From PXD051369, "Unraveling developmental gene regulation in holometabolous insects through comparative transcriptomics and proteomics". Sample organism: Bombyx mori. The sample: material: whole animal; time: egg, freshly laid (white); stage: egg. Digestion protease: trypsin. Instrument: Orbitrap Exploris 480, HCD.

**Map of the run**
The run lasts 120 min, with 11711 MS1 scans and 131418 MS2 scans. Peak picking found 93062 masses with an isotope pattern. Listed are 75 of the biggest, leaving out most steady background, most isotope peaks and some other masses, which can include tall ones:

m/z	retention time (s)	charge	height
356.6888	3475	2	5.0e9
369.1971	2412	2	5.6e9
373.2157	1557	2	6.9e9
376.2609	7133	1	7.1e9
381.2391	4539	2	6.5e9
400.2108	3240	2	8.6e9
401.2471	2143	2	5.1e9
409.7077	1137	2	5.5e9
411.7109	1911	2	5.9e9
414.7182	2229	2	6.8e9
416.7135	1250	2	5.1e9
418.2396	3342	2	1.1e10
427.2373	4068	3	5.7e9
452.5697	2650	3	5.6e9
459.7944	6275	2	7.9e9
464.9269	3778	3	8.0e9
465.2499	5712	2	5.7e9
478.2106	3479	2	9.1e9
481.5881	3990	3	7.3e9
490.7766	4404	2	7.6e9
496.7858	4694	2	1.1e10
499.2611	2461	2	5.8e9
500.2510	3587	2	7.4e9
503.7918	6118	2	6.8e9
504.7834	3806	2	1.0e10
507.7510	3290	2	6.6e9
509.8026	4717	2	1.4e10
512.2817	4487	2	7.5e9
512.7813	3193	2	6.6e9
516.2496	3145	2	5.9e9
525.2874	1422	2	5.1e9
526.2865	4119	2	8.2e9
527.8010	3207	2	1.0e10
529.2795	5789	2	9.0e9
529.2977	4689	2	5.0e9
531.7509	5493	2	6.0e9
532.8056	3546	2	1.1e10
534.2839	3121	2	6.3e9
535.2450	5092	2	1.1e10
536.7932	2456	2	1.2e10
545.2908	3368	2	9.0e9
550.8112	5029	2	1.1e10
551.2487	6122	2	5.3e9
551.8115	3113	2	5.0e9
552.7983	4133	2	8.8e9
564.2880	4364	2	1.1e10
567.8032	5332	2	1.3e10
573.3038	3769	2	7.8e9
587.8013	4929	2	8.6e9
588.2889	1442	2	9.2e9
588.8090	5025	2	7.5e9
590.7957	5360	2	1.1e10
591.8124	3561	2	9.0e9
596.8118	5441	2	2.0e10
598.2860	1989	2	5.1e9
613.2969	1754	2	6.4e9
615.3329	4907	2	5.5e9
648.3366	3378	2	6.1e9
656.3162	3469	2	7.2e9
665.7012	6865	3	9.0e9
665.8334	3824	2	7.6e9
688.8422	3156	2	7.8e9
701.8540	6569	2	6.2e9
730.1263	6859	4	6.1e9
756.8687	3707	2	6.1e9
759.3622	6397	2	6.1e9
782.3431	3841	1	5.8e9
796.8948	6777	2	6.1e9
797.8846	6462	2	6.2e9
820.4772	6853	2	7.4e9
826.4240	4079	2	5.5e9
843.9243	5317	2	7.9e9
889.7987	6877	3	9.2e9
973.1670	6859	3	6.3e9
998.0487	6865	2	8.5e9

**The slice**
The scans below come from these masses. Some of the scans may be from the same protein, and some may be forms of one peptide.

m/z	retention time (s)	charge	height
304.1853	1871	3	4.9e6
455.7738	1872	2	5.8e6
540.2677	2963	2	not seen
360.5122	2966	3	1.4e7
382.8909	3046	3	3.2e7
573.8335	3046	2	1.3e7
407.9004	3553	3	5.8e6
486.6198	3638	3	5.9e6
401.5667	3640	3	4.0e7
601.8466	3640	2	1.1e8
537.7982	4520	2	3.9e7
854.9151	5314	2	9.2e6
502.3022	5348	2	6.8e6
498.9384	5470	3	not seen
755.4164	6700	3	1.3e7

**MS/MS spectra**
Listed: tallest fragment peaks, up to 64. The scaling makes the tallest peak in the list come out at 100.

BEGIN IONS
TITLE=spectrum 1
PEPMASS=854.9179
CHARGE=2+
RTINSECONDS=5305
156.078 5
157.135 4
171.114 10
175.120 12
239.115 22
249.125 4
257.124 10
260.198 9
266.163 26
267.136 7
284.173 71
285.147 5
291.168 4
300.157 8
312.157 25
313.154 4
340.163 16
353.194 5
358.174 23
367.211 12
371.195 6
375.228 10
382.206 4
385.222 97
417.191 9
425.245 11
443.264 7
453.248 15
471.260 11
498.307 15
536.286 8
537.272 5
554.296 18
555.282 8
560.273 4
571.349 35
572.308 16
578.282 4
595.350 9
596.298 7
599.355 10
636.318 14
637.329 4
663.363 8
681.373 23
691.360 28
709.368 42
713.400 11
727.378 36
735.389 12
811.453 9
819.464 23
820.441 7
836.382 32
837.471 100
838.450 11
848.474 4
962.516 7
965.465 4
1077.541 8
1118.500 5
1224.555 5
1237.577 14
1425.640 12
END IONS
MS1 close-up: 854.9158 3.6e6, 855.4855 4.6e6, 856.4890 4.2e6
Proposed peptides:
  VALGMC[Carbamidomethyl]DNLVTC[Carbamidomethyl]TVR (90%)
Fragment matches:
* 171.114 = b2
* 175.120 = y1
* 636.318 = y5
* 735.389 = y6
* 848.474 = y7
* 962.516 = y8
* 1077.541 = y9
* 1237.577 = y10
* 1425.640 = y12

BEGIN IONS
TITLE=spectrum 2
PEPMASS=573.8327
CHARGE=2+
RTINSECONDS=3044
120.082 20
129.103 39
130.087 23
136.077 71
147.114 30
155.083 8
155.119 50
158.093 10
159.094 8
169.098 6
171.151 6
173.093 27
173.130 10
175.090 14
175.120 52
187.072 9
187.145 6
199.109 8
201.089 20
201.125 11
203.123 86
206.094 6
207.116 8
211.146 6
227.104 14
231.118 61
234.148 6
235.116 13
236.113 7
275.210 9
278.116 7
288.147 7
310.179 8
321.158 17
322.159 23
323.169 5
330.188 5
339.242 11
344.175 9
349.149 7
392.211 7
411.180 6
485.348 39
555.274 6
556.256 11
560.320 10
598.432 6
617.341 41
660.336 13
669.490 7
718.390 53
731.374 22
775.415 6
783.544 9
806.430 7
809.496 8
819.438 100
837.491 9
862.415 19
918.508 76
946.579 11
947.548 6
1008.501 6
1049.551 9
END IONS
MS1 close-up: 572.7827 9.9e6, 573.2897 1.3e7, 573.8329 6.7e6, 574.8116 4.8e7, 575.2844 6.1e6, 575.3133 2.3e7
Proposed peptides:
  AEYNAIPLKK (98%)
Fragment matches:
* 129.103 = y1-18
* 130.087 = y1-17
* 136.077 = imm Y
* 147.114 = y1
* 173.093 = a2
* 201.089 = b2
* 275.210 = y2
* 485.348 = y4
* 598.432 = y5
* 946.579 = y8

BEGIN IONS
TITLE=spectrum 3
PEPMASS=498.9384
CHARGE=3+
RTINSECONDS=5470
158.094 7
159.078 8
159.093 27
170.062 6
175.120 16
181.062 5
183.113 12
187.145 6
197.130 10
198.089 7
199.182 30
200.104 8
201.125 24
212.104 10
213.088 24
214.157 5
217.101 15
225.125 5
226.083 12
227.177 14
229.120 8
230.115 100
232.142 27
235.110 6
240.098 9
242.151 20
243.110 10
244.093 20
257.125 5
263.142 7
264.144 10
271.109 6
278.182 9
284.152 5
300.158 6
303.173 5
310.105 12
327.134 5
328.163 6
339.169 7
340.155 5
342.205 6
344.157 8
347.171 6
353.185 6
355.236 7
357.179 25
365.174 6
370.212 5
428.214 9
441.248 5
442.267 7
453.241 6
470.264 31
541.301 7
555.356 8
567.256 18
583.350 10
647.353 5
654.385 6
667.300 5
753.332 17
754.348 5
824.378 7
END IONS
Proposed peptides: no confident match

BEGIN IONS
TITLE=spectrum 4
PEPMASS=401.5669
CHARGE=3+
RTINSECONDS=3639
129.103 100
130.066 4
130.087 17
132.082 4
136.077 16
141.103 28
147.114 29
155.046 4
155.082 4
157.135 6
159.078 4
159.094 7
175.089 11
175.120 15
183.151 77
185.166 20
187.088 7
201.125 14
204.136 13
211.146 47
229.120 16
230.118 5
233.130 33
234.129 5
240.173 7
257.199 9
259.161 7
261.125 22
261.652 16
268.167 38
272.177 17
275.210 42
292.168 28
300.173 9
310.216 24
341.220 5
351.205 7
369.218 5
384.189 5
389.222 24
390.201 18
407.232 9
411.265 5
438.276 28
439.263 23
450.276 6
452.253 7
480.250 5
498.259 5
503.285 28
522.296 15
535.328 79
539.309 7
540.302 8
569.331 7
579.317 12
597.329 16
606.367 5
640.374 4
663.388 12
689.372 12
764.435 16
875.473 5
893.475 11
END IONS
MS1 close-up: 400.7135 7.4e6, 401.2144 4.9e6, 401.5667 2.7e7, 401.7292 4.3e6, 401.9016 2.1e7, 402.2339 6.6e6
Proposed peptides:
  PIVETGAPYKK (99%)
Fragment matches:
* 129.103 = y1-18
* 130.087 = y1-17
* 136.077 = imm Y
* 147.114 = y1
* 159.078 = internal TG
* 183.151 = a2
* 201.125 = internal VE-28
* 211.146 = b2
* 229.120 = internal VE
* 233.130 = internal PY-28
* 257.199 = y2-18
* 261.125 = internal PY
* 268.167 = y4^2+
* 275.210 = y2
* 292.168 = internal YK
* 310.216 = b3
* 369.218 = y10^3+
* 389.222 = internal PYK
* 411.265 = a4
* 438.276 = y3
* 439.263 = b4
* 522.296 = b5-18
* 535.328 = y4
* 540.302 = b5
* 569.331 = a6
* 579.317 = b6-18
* 597.329 = b6
* 606.367 = y5
* 663.388 = y6
* 764.435 = y7
* 875.473 = y8-18
* 893.475 = y8

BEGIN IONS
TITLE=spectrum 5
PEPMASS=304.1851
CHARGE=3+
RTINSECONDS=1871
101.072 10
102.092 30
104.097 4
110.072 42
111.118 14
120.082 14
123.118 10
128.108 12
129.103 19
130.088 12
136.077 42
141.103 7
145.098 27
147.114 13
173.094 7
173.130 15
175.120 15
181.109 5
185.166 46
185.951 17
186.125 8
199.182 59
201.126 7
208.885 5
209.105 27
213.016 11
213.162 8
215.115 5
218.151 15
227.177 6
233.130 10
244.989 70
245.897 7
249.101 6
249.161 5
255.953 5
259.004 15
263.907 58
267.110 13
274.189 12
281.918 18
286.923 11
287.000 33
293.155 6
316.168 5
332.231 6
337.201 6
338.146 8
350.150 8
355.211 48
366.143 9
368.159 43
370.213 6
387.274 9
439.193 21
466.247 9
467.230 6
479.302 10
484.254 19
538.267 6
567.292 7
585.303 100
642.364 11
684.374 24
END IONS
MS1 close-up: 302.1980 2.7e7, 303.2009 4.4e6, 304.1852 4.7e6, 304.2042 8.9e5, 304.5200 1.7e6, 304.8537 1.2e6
Proposed peptides:
  LIVTEHAK (99%)
Fragment matches:
* 110.072 = imm H
* 129.103 = y1-18
* 130.088 = y1-17
* 147.114 = y1
* 199.182 = a2
* 201.126 = y2-17
* 218.151 = y2
* 227.177 = b2
* 293.155 = y5^2+
* 337.201 = y3-18
* 338.146 = internal EHA
* 350.150 = internal TEH-18
* 355.211 = y3
* 368.159 = internal TEH
* 439.193 = internal TEHA
* 466.247 = y4-18
* 467.230 = y4-17
* 484.254 = y4
* 567.292 = y5-18
* 585.303 = y5
* 684.374 = y6

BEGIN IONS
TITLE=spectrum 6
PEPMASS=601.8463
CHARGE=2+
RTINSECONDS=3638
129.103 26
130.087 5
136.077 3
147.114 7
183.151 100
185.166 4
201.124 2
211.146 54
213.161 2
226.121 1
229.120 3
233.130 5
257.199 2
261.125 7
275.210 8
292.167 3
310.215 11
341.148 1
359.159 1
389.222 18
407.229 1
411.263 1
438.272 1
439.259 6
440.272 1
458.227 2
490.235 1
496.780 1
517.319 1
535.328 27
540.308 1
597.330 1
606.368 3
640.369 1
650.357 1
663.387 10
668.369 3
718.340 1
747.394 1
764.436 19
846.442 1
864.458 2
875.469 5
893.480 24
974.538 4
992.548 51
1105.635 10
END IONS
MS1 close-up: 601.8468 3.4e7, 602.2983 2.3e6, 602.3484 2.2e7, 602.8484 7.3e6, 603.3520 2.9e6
Same neutral mass as scan 4, in a different charge state and at about the same time. Shared peaks include that scan's y1, y2, y3, y4, y5, y6, y7 and y8.
Proposed peptides:
  PIVETGAPYKK (99%)
Fragment matches:
* 129.103 = y1-18
* 130.087 = y1-17
* 136.077 = imm Y
* 147.114 = y1
* 183.151 = a2
* 185.166 = internal IV-28
* 201.124 = internal VE-28
* 211.146 = b2
* 213.161 = internal IV
* 226.121 = internal GAP
* 229.120 = internal VE
* 233.130 = internal PY-28
* 257.199 = y2-18
* 261.125 = internal PY
* 275.210 = y2
* 292.167 = internal YK
* 310.215 = b3
* 359.159 = internal ETGA
* 389.222 = internal PYK
* 411.263 = a4
* 438.272 = y3
* 439.259 = b4
* 496.780 = y9^2+
* 517.319 = y4-18
* 535.328 = y4
* 540.308 = b5
* 597.330 = b6
* 606.368 = y5
* 640.369 = a7
* 650.357 = b7-18
* 663.387 = y6
* 668.369 = b7
* 764.436 = y7
* 875.469 = y8-18
* 893.480 = y8
* 974.538 = y9-18
* 992.548 = y9
* 1105.635 = y10

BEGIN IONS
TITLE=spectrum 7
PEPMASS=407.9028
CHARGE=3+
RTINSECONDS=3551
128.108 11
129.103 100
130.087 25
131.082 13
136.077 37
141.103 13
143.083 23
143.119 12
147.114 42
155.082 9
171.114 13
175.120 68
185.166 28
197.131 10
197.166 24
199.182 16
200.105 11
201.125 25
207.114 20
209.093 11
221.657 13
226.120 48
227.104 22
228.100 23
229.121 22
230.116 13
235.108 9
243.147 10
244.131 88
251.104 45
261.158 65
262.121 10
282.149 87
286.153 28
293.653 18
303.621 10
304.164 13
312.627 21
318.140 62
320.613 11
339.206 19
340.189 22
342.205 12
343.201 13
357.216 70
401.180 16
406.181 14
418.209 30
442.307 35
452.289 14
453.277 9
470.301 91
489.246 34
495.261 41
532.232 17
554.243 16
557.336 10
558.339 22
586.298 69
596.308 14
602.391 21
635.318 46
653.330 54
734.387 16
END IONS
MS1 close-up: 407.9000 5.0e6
Proposed peptides:
  KDLIVGTSFNK (99%)
Fragment matches:
* 129.103 = y1-18
* 130.087 = y1-17
* 131.082 = y2^2+
* 147.114 = y1
* 226.120 = b2-18
* 227.104 = b2-17
* 243.147 = y2-18
* 244.131 = b2
* 261.158 = y2
* 339.206 = b3-18
* 340.189 = b3-17
* 342.205 = internal DLI
* 357.216 = b3
* 442.307 = a4
* 452.289 = b4-18
* 453.277 = b4-17
* 470.301 = b4
* 495.261 = y4
* 596.308 = y5
* 635.318 = y6-18
* 653.330 = y6
* 734.387 = y7-18

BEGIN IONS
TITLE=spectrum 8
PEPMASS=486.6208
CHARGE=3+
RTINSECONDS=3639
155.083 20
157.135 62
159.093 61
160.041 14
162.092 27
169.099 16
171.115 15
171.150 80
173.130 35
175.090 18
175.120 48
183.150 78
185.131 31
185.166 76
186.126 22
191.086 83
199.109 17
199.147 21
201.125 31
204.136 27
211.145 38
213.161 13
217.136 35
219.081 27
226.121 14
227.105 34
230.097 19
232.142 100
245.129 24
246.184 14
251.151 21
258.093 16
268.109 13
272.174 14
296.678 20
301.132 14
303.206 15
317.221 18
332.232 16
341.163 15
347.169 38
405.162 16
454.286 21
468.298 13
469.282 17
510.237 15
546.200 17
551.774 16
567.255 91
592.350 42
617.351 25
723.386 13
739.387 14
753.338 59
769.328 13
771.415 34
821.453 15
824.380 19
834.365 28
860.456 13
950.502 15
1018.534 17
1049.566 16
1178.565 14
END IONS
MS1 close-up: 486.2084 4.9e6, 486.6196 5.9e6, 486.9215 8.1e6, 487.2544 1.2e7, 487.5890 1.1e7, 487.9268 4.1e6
Proposed peptides:
  VVPIVETGAPYKK[Carbamidomethyl] (25%)
  VVPIVETGAPYK[Carbamidomethyl]K (10%)
  none of these (65%)
Fragment matches, taking the likeliest candidate:
* 171.150 = a2
* 186.126 = y1-18
* 199.147 = b2
* 204.136 = y1
* 296.678 = y4^2+
* 332.232 = y2
* 592.350 = y4
* 821.453 = y7
* 950.502 = y8
* 1049.566 = y9

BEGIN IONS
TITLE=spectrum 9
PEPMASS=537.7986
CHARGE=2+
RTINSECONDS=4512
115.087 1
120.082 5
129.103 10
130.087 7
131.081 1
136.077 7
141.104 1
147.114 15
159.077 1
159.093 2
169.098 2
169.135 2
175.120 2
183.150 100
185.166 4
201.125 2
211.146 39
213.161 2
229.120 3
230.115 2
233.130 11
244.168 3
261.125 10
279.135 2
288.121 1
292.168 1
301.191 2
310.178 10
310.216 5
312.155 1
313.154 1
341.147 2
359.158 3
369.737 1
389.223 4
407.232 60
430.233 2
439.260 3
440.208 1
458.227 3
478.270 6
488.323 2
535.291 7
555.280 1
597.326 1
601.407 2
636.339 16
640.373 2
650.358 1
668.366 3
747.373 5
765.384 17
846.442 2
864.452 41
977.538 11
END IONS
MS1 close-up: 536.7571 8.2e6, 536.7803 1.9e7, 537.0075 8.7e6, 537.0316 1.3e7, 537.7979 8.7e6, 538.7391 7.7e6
Relative to scan 6, the neutral mass is about 128.10 Da lighter. Shared peaks include scan 6's b2, b3, b4, b6, b7 and y1. Shifted by that mass: scan 6's y3 to 310.178 (y2 here), y4 to 407.232 (y3 here), y5 to 478.270 (y4 here), y6 to 535.291 (y5 here), y7 to 636.339 (y6 here).
Proposed peptides:
  PIVETGAPYK (99%)
Fragment matches:
* 129.103 = y1-18
* 130.087 = y1-17
* 131.081 = internal TG-28
* 136.077 = imm Y
* 141.104 = internal AP-28
* 147.114 = y1
* 159.077 = internal TG
* 169.098 = internal AP
* 183.150 = a2
* 185.166 = internal IV-28
* 201.125 = internal VE-28
* 211.146 = b2
* 213.161 = internal IV
* 229.120 = internal VE
* 230.115 = internal TGA
* 233.130 = internal PY-28
* 261.125 = internal PY
* 288.121 = internal ETG
* 292.168 = y2-18
* 310.178 = y2
* 310.216 = b3
* 359.158 = internal ETGA
* 389.223 = y3-18
* 407.232 = y3
* 439.260 = b4
* 478.270 = y4
* 535.291 = y5
* 597.326 = b6
* 636.339 = y6
* 640.373 = a7
* 650.358 = b7-18
* 668.366 = b7
* 747.373 = y7-18
* 765.384 = y7
* 846.442 = y8-18
* 864.452 = y8
* 977.538 = y9

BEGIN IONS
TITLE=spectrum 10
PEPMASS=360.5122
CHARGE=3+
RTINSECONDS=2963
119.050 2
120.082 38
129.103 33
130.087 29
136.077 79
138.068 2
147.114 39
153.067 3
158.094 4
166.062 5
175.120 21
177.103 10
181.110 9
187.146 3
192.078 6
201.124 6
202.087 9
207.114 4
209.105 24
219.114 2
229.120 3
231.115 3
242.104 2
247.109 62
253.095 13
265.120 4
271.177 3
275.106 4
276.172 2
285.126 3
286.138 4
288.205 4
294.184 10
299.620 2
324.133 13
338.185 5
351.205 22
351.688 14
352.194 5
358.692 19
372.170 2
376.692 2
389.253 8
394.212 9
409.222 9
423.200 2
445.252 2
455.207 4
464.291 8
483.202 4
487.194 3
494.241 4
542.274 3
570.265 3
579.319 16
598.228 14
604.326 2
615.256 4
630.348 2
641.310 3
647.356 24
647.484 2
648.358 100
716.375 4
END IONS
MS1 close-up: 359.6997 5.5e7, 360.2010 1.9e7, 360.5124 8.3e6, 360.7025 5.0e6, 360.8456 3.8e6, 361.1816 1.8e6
Proposed peptides:
  EYAHDIGFK (99%)
Fragment matches:
* 120.082 = imm F
* 129.103 = y1-18
* 130.087 = y1-17
* 136.077 = imm Y
* 147.114 = y1
* 181.110 = internal AH-28
* 201.124 = internal DI-28
* 209.105 = internal AH
* 229.120 = internal DI
* 242.104 = b4-18^2+
* 253.095 = internal HD
* 265.120 = a2
* 275.106 = b2-18
* 276.172 = y2-18
* 294.184 = y2
* 299.620 = b5-18^2+
* 324.133 = internal AHD
* 351.205 = y3
* 358.692 = y6^2+
* 372.170 = internal YAH
* 394.212 = y7^2+
* 423.200 = internal HDIG
* 464.291 = y4
* 483.202 = b4-18
* 487.194 = internal YAHD
* 579.319 = y5
* 598.228 = b5-18
* 716.375 = y6

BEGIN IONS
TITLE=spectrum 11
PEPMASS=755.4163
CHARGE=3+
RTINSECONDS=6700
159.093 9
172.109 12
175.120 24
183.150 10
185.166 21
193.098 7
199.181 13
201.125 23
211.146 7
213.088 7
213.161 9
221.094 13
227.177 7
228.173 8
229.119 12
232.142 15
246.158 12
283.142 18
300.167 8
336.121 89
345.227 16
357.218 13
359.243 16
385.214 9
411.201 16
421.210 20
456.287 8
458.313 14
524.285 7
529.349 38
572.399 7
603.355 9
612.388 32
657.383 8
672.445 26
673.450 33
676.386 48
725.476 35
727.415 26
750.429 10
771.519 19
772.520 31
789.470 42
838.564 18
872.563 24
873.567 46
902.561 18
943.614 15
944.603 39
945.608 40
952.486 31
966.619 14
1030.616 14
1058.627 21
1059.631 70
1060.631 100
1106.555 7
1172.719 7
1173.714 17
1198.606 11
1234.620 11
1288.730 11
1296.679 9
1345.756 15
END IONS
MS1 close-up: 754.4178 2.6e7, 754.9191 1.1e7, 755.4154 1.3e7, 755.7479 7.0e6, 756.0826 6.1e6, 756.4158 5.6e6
Proposed peptides:
  VKEVFFSDPGQQLIM[Oxidation]GIIAR (99%)
Fragment matches:
* 175.120 = y1
* 211.146 = b2-17
* 228.173 = b2
* 246.158 = y2
* 283.142 = internal PGQ
* 357.218 = b3
* 359.243 = y3
* 411.201 = internal PGQQ
* 456.287 = b4
* 524.285 = internal PGQQL
* 529.349 = y5
* 603.355 = b5
* 612.388 = y6-64
* 676.386 = y6
* 725.476 = y7-64
* 750.429 = b6
* 789.470 = y7
* 902.561 = y8
* 952.486 = b8
* 966.619 = y9-64
* 1030.616 = y9
* 1106.555 = b10
* 1234.620 = b11
Apparently also in the isolation window: YGDIDATVTIILGR, 2+, precursor 753.92. Ions: b2 221.094, y2 232.142, b3 336.121, y3 345.227, y4 458.313, y6 672.445, y7 771.519, y8 872.563, y10 1058.627

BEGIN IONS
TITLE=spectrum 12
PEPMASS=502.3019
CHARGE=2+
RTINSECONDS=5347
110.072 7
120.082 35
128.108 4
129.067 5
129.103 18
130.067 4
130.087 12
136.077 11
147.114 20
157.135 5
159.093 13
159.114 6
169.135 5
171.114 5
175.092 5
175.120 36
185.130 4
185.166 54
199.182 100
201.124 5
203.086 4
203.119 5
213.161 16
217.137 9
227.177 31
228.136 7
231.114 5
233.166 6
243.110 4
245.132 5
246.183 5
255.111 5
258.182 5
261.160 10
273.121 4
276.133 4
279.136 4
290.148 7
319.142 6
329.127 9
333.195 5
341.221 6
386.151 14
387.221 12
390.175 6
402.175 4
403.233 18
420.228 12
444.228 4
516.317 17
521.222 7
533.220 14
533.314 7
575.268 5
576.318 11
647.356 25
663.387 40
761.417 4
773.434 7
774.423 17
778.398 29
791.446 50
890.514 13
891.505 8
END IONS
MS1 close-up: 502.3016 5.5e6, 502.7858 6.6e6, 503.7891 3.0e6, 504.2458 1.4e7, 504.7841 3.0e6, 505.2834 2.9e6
Proposed peptides:
  IVQFILDR (99%)
Fragment matches:
* 120.082 = imm F
* 175.120 = y1
* 185.166 = a2
* 213.161 = b2
* 273.121 = y2-17
* 290.148 = y2
* 341.221 = b3
* 387.221 = y6-18^2+
* 403.233 = y3
* 516.317 = y4
* 663.387 = y5
* 773.434 = y6-18
* 774.423 = y6-17
* 791.446 = y6
* 890.514 = y7

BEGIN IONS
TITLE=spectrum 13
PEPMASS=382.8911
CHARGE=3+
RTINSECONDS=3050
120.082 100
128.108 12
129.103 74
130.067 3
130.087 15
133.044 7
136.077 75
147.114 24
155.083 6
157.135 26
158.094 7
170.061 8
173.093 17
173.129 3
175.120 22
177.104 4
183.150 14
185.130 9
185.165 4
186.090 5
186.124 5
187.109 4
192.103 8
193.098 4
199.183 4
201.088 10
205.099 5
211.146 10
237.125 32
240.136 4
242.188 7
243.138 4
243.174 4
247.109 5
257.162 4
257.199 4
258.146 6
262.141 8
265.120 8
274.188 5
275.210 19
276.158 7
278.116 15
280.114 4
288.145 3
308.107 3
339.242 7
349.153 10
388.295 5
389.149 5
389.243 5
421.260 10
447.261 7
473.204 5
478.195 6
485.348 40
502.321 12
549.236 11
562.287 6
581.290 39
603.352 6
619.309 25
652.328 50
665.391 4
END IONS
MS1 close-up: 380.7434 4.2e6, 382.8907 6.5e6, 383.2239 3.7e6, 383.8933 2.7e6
The same neutral mass as scan 2, at another charge and at about the same time. Recurring here: that scan's b2, y1, y2 and y4.
Proposed peptides:
  AEYNAIPLKK (99%)
Fragment matches:
* 129.103 = y1-18
* 130.087 = y1-17
* 136.077 = imm Y
* 147.114 = y1
* 173.093 = a2
* 201.088 = b2
* 257.199 = y2-18
* 275.210 = y2
* 339.242 = internal PLK
* 349.153 = internal YNA
* 388.295 = y3
* 478.195 = b4
* 485.348 = y4
* 549.236 = b5

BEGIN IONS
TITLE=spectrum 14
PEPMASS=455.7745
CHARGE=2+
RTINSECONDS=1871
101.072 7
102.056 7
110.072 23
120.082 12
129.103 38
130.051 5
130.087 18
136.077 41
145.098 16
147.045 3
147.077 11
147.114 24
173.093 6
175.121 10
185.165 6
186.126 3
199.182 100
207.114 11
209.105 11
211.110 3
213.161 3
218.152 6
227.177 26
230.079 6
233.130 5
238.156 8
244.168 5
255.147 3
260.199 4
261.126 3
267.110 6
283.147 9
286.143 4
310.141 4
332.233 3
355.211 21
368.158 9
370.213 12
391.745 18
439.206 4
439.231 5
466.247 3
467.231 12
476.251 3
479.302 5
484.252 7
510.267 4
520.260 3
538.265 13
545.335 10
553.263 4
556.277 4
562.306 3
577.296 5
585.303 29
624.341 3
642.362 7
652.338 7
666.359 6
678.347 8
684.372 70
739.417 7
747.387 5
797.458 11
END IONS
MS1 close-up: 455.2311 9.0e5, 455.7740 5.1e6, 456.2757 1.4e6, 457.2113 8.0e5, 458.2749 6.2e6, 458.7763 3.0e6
Same neutral mass as scan 5, in a different charge state and at about the same time. Recurring here: scan 5's b2, y1, y2, y3, y4, y5 and y6.
Proposed peptides:
  LIVTEHAK (99%)
Fragment matches:
* 102.056 = imm E
* 110.072 = imm H
* 129.103 = y1-18
* 130.087 = y1-17
* 147.114 = y1
* 185.165 = internal IV-28
* 199.182 = a2
* 209.105 = internal HA
* 213.161 = internal IV
* 218.152 = y2
* 227.177 = b2
* 267.110 = internal EH
* 355.211 = y3
* 368.158 = internal TEH
* 466.247 = y4-18
* 467.231 = y4-17
* 484.252 = y4
* 585.303 = y5
* 666.359 = y6-18
* 684.372 = y6
* 797.458 = y7

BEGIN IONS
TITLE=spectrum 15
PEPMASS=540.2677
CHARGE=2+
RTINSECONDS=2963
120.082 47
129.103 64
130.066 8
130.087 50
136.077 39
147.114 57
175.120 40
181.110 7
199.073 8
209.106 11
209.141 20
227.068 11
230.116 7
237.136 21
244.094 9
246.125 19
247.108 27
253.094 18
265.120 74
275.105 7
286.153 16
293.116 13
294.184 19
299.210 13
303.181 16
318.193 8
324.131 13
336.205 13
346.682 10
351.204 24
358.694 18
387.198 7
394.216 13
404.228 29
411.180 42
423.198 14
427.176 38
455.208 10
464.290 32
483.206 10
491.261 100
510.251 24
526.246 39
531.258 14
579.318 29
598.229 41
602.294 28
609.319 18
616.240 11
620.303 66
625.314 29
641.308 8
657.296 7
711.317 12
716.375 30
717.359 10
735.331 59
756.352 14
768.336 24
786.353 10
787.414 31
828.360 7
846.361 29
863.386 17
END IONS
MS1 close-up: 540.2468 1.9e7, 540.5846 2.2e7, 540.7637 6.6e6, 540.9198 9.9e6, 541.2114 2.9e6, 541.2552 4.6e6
Same neutral mass as scan 10, in a different charge state and at about the same time. Recurring here: that scan's y1, y2, y3, y4, y5, y6, y6^2+ and y7^2+.
Proposed peptides:
  EYAHDIGFK (90%)
Fragment matches:
* 120.082 = imm F
* 129.103 = y1-18
* 130.087 = y1-17
* 136.077 = imm Y
* 147.114 = y1
* 265.120 = a2
* 275.105 = b2-18
* 293.116 = b2
* 294.184 = y2
* 324.131 = internal AHD
* 351.204 = y3
* 358.694 = y6^2+
* 394.216 = y7^2+
* 464.290 = y4
* 483.206 = b4-18
* 531.258 = parent-18^2+
* 579.318 = y5
* 598.229 = b5-18
* 616.240 = b5
* 711.317 = b6-18
* 716.375 = y6
* 768.336 = b7-18
* 786.353 = b7
* 787.414 = y7
Apparently also in the isolation window: SWHVVM[Oxidation]QDESTQR, 3+, precursor 540.25. Ions: y1 175.120, y2 303.181, y3 404.228, b3 411.180, y4 491.261, b4 510.251, b5 609.319, y5 620.303, y6 735.331, b6 756.352, y7 863.386

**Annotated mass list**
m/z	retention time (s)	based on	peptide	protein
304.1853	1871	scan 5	LIVTEHAK	Phosphopantothenoylcysteine decarboxylase (A0A8R1WHP2)
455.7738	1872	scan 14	LIVTEHAK	Phosphopantothenoylcysteine decarboxylase (A0A8R1WHP2)
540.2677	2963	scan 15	EYAHDIGFK	RpS29
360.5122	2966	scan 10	EYAHDIGFK	RpS29
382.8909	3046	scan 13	AEYNAIPLKK	Salivary secreted peptide (C1PIJ1)
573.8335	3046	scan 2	AEYNAIPLKK	Salivary secreted peptide (C1PIJ1)
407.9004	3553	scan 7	KDLIVGTSFNK	Salivary secreted peptide (C1PIJ1)
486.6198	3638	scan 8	VVPIVETGAPYKK[Carbamidomethyl] (only a guess)	SHSP domain-containing protein (A0A8R2LV58), if the peptide is right
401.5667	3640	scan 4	PIVETGAPYKK	SHSP domain-containing protein (A0A8R2LV58)
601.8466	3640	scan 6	PIVETGAPYKK	SHSP domain-containing protein (A0A8R2LV58)
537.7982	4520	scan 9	PIVETGAPYK	SHSP domain-containing protein (A0A8R2LV58)
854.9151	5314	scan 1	VALGMC[Carbamidomethyl]DNLVTC[Carbamidomethyl]TVR	Phosphopantothenoylcysteine decarboxylase (A0A8R1WHP2)
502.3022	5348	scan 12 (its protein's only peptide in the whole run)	IVQFILDR	Anoctamin (A0A8R2M0H4) (rests on one peptide)
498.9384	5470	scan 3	unknown	-
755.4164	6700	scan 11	VKEVFFSDPGQQLIM[Oxidation]GIIAR	Salivary secreted peptide (C1PIJ1)

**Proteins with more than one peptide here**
- Scans 1, 5 and 14: 2 peptides of Phosphopantothenoylcysteine decarboxylase (A0A8R1WHP2). These scans cover residues 44-51 and 107-121 of its 199 residues.
- Scans 2, 7, 11 and 13: 3 peptides of Salivary secreted peptide (100500745, C1PIJ1). These scans cover residues 21-31, 39-48 and 50-69 of its 110 residues.
- Scans 4, 6 and 9: 2 peptides of SHSP domain-containing protein (A0A8R2LV58). These scans cover residues 167-177 of its 241 residues. Scan 8 may belong here too.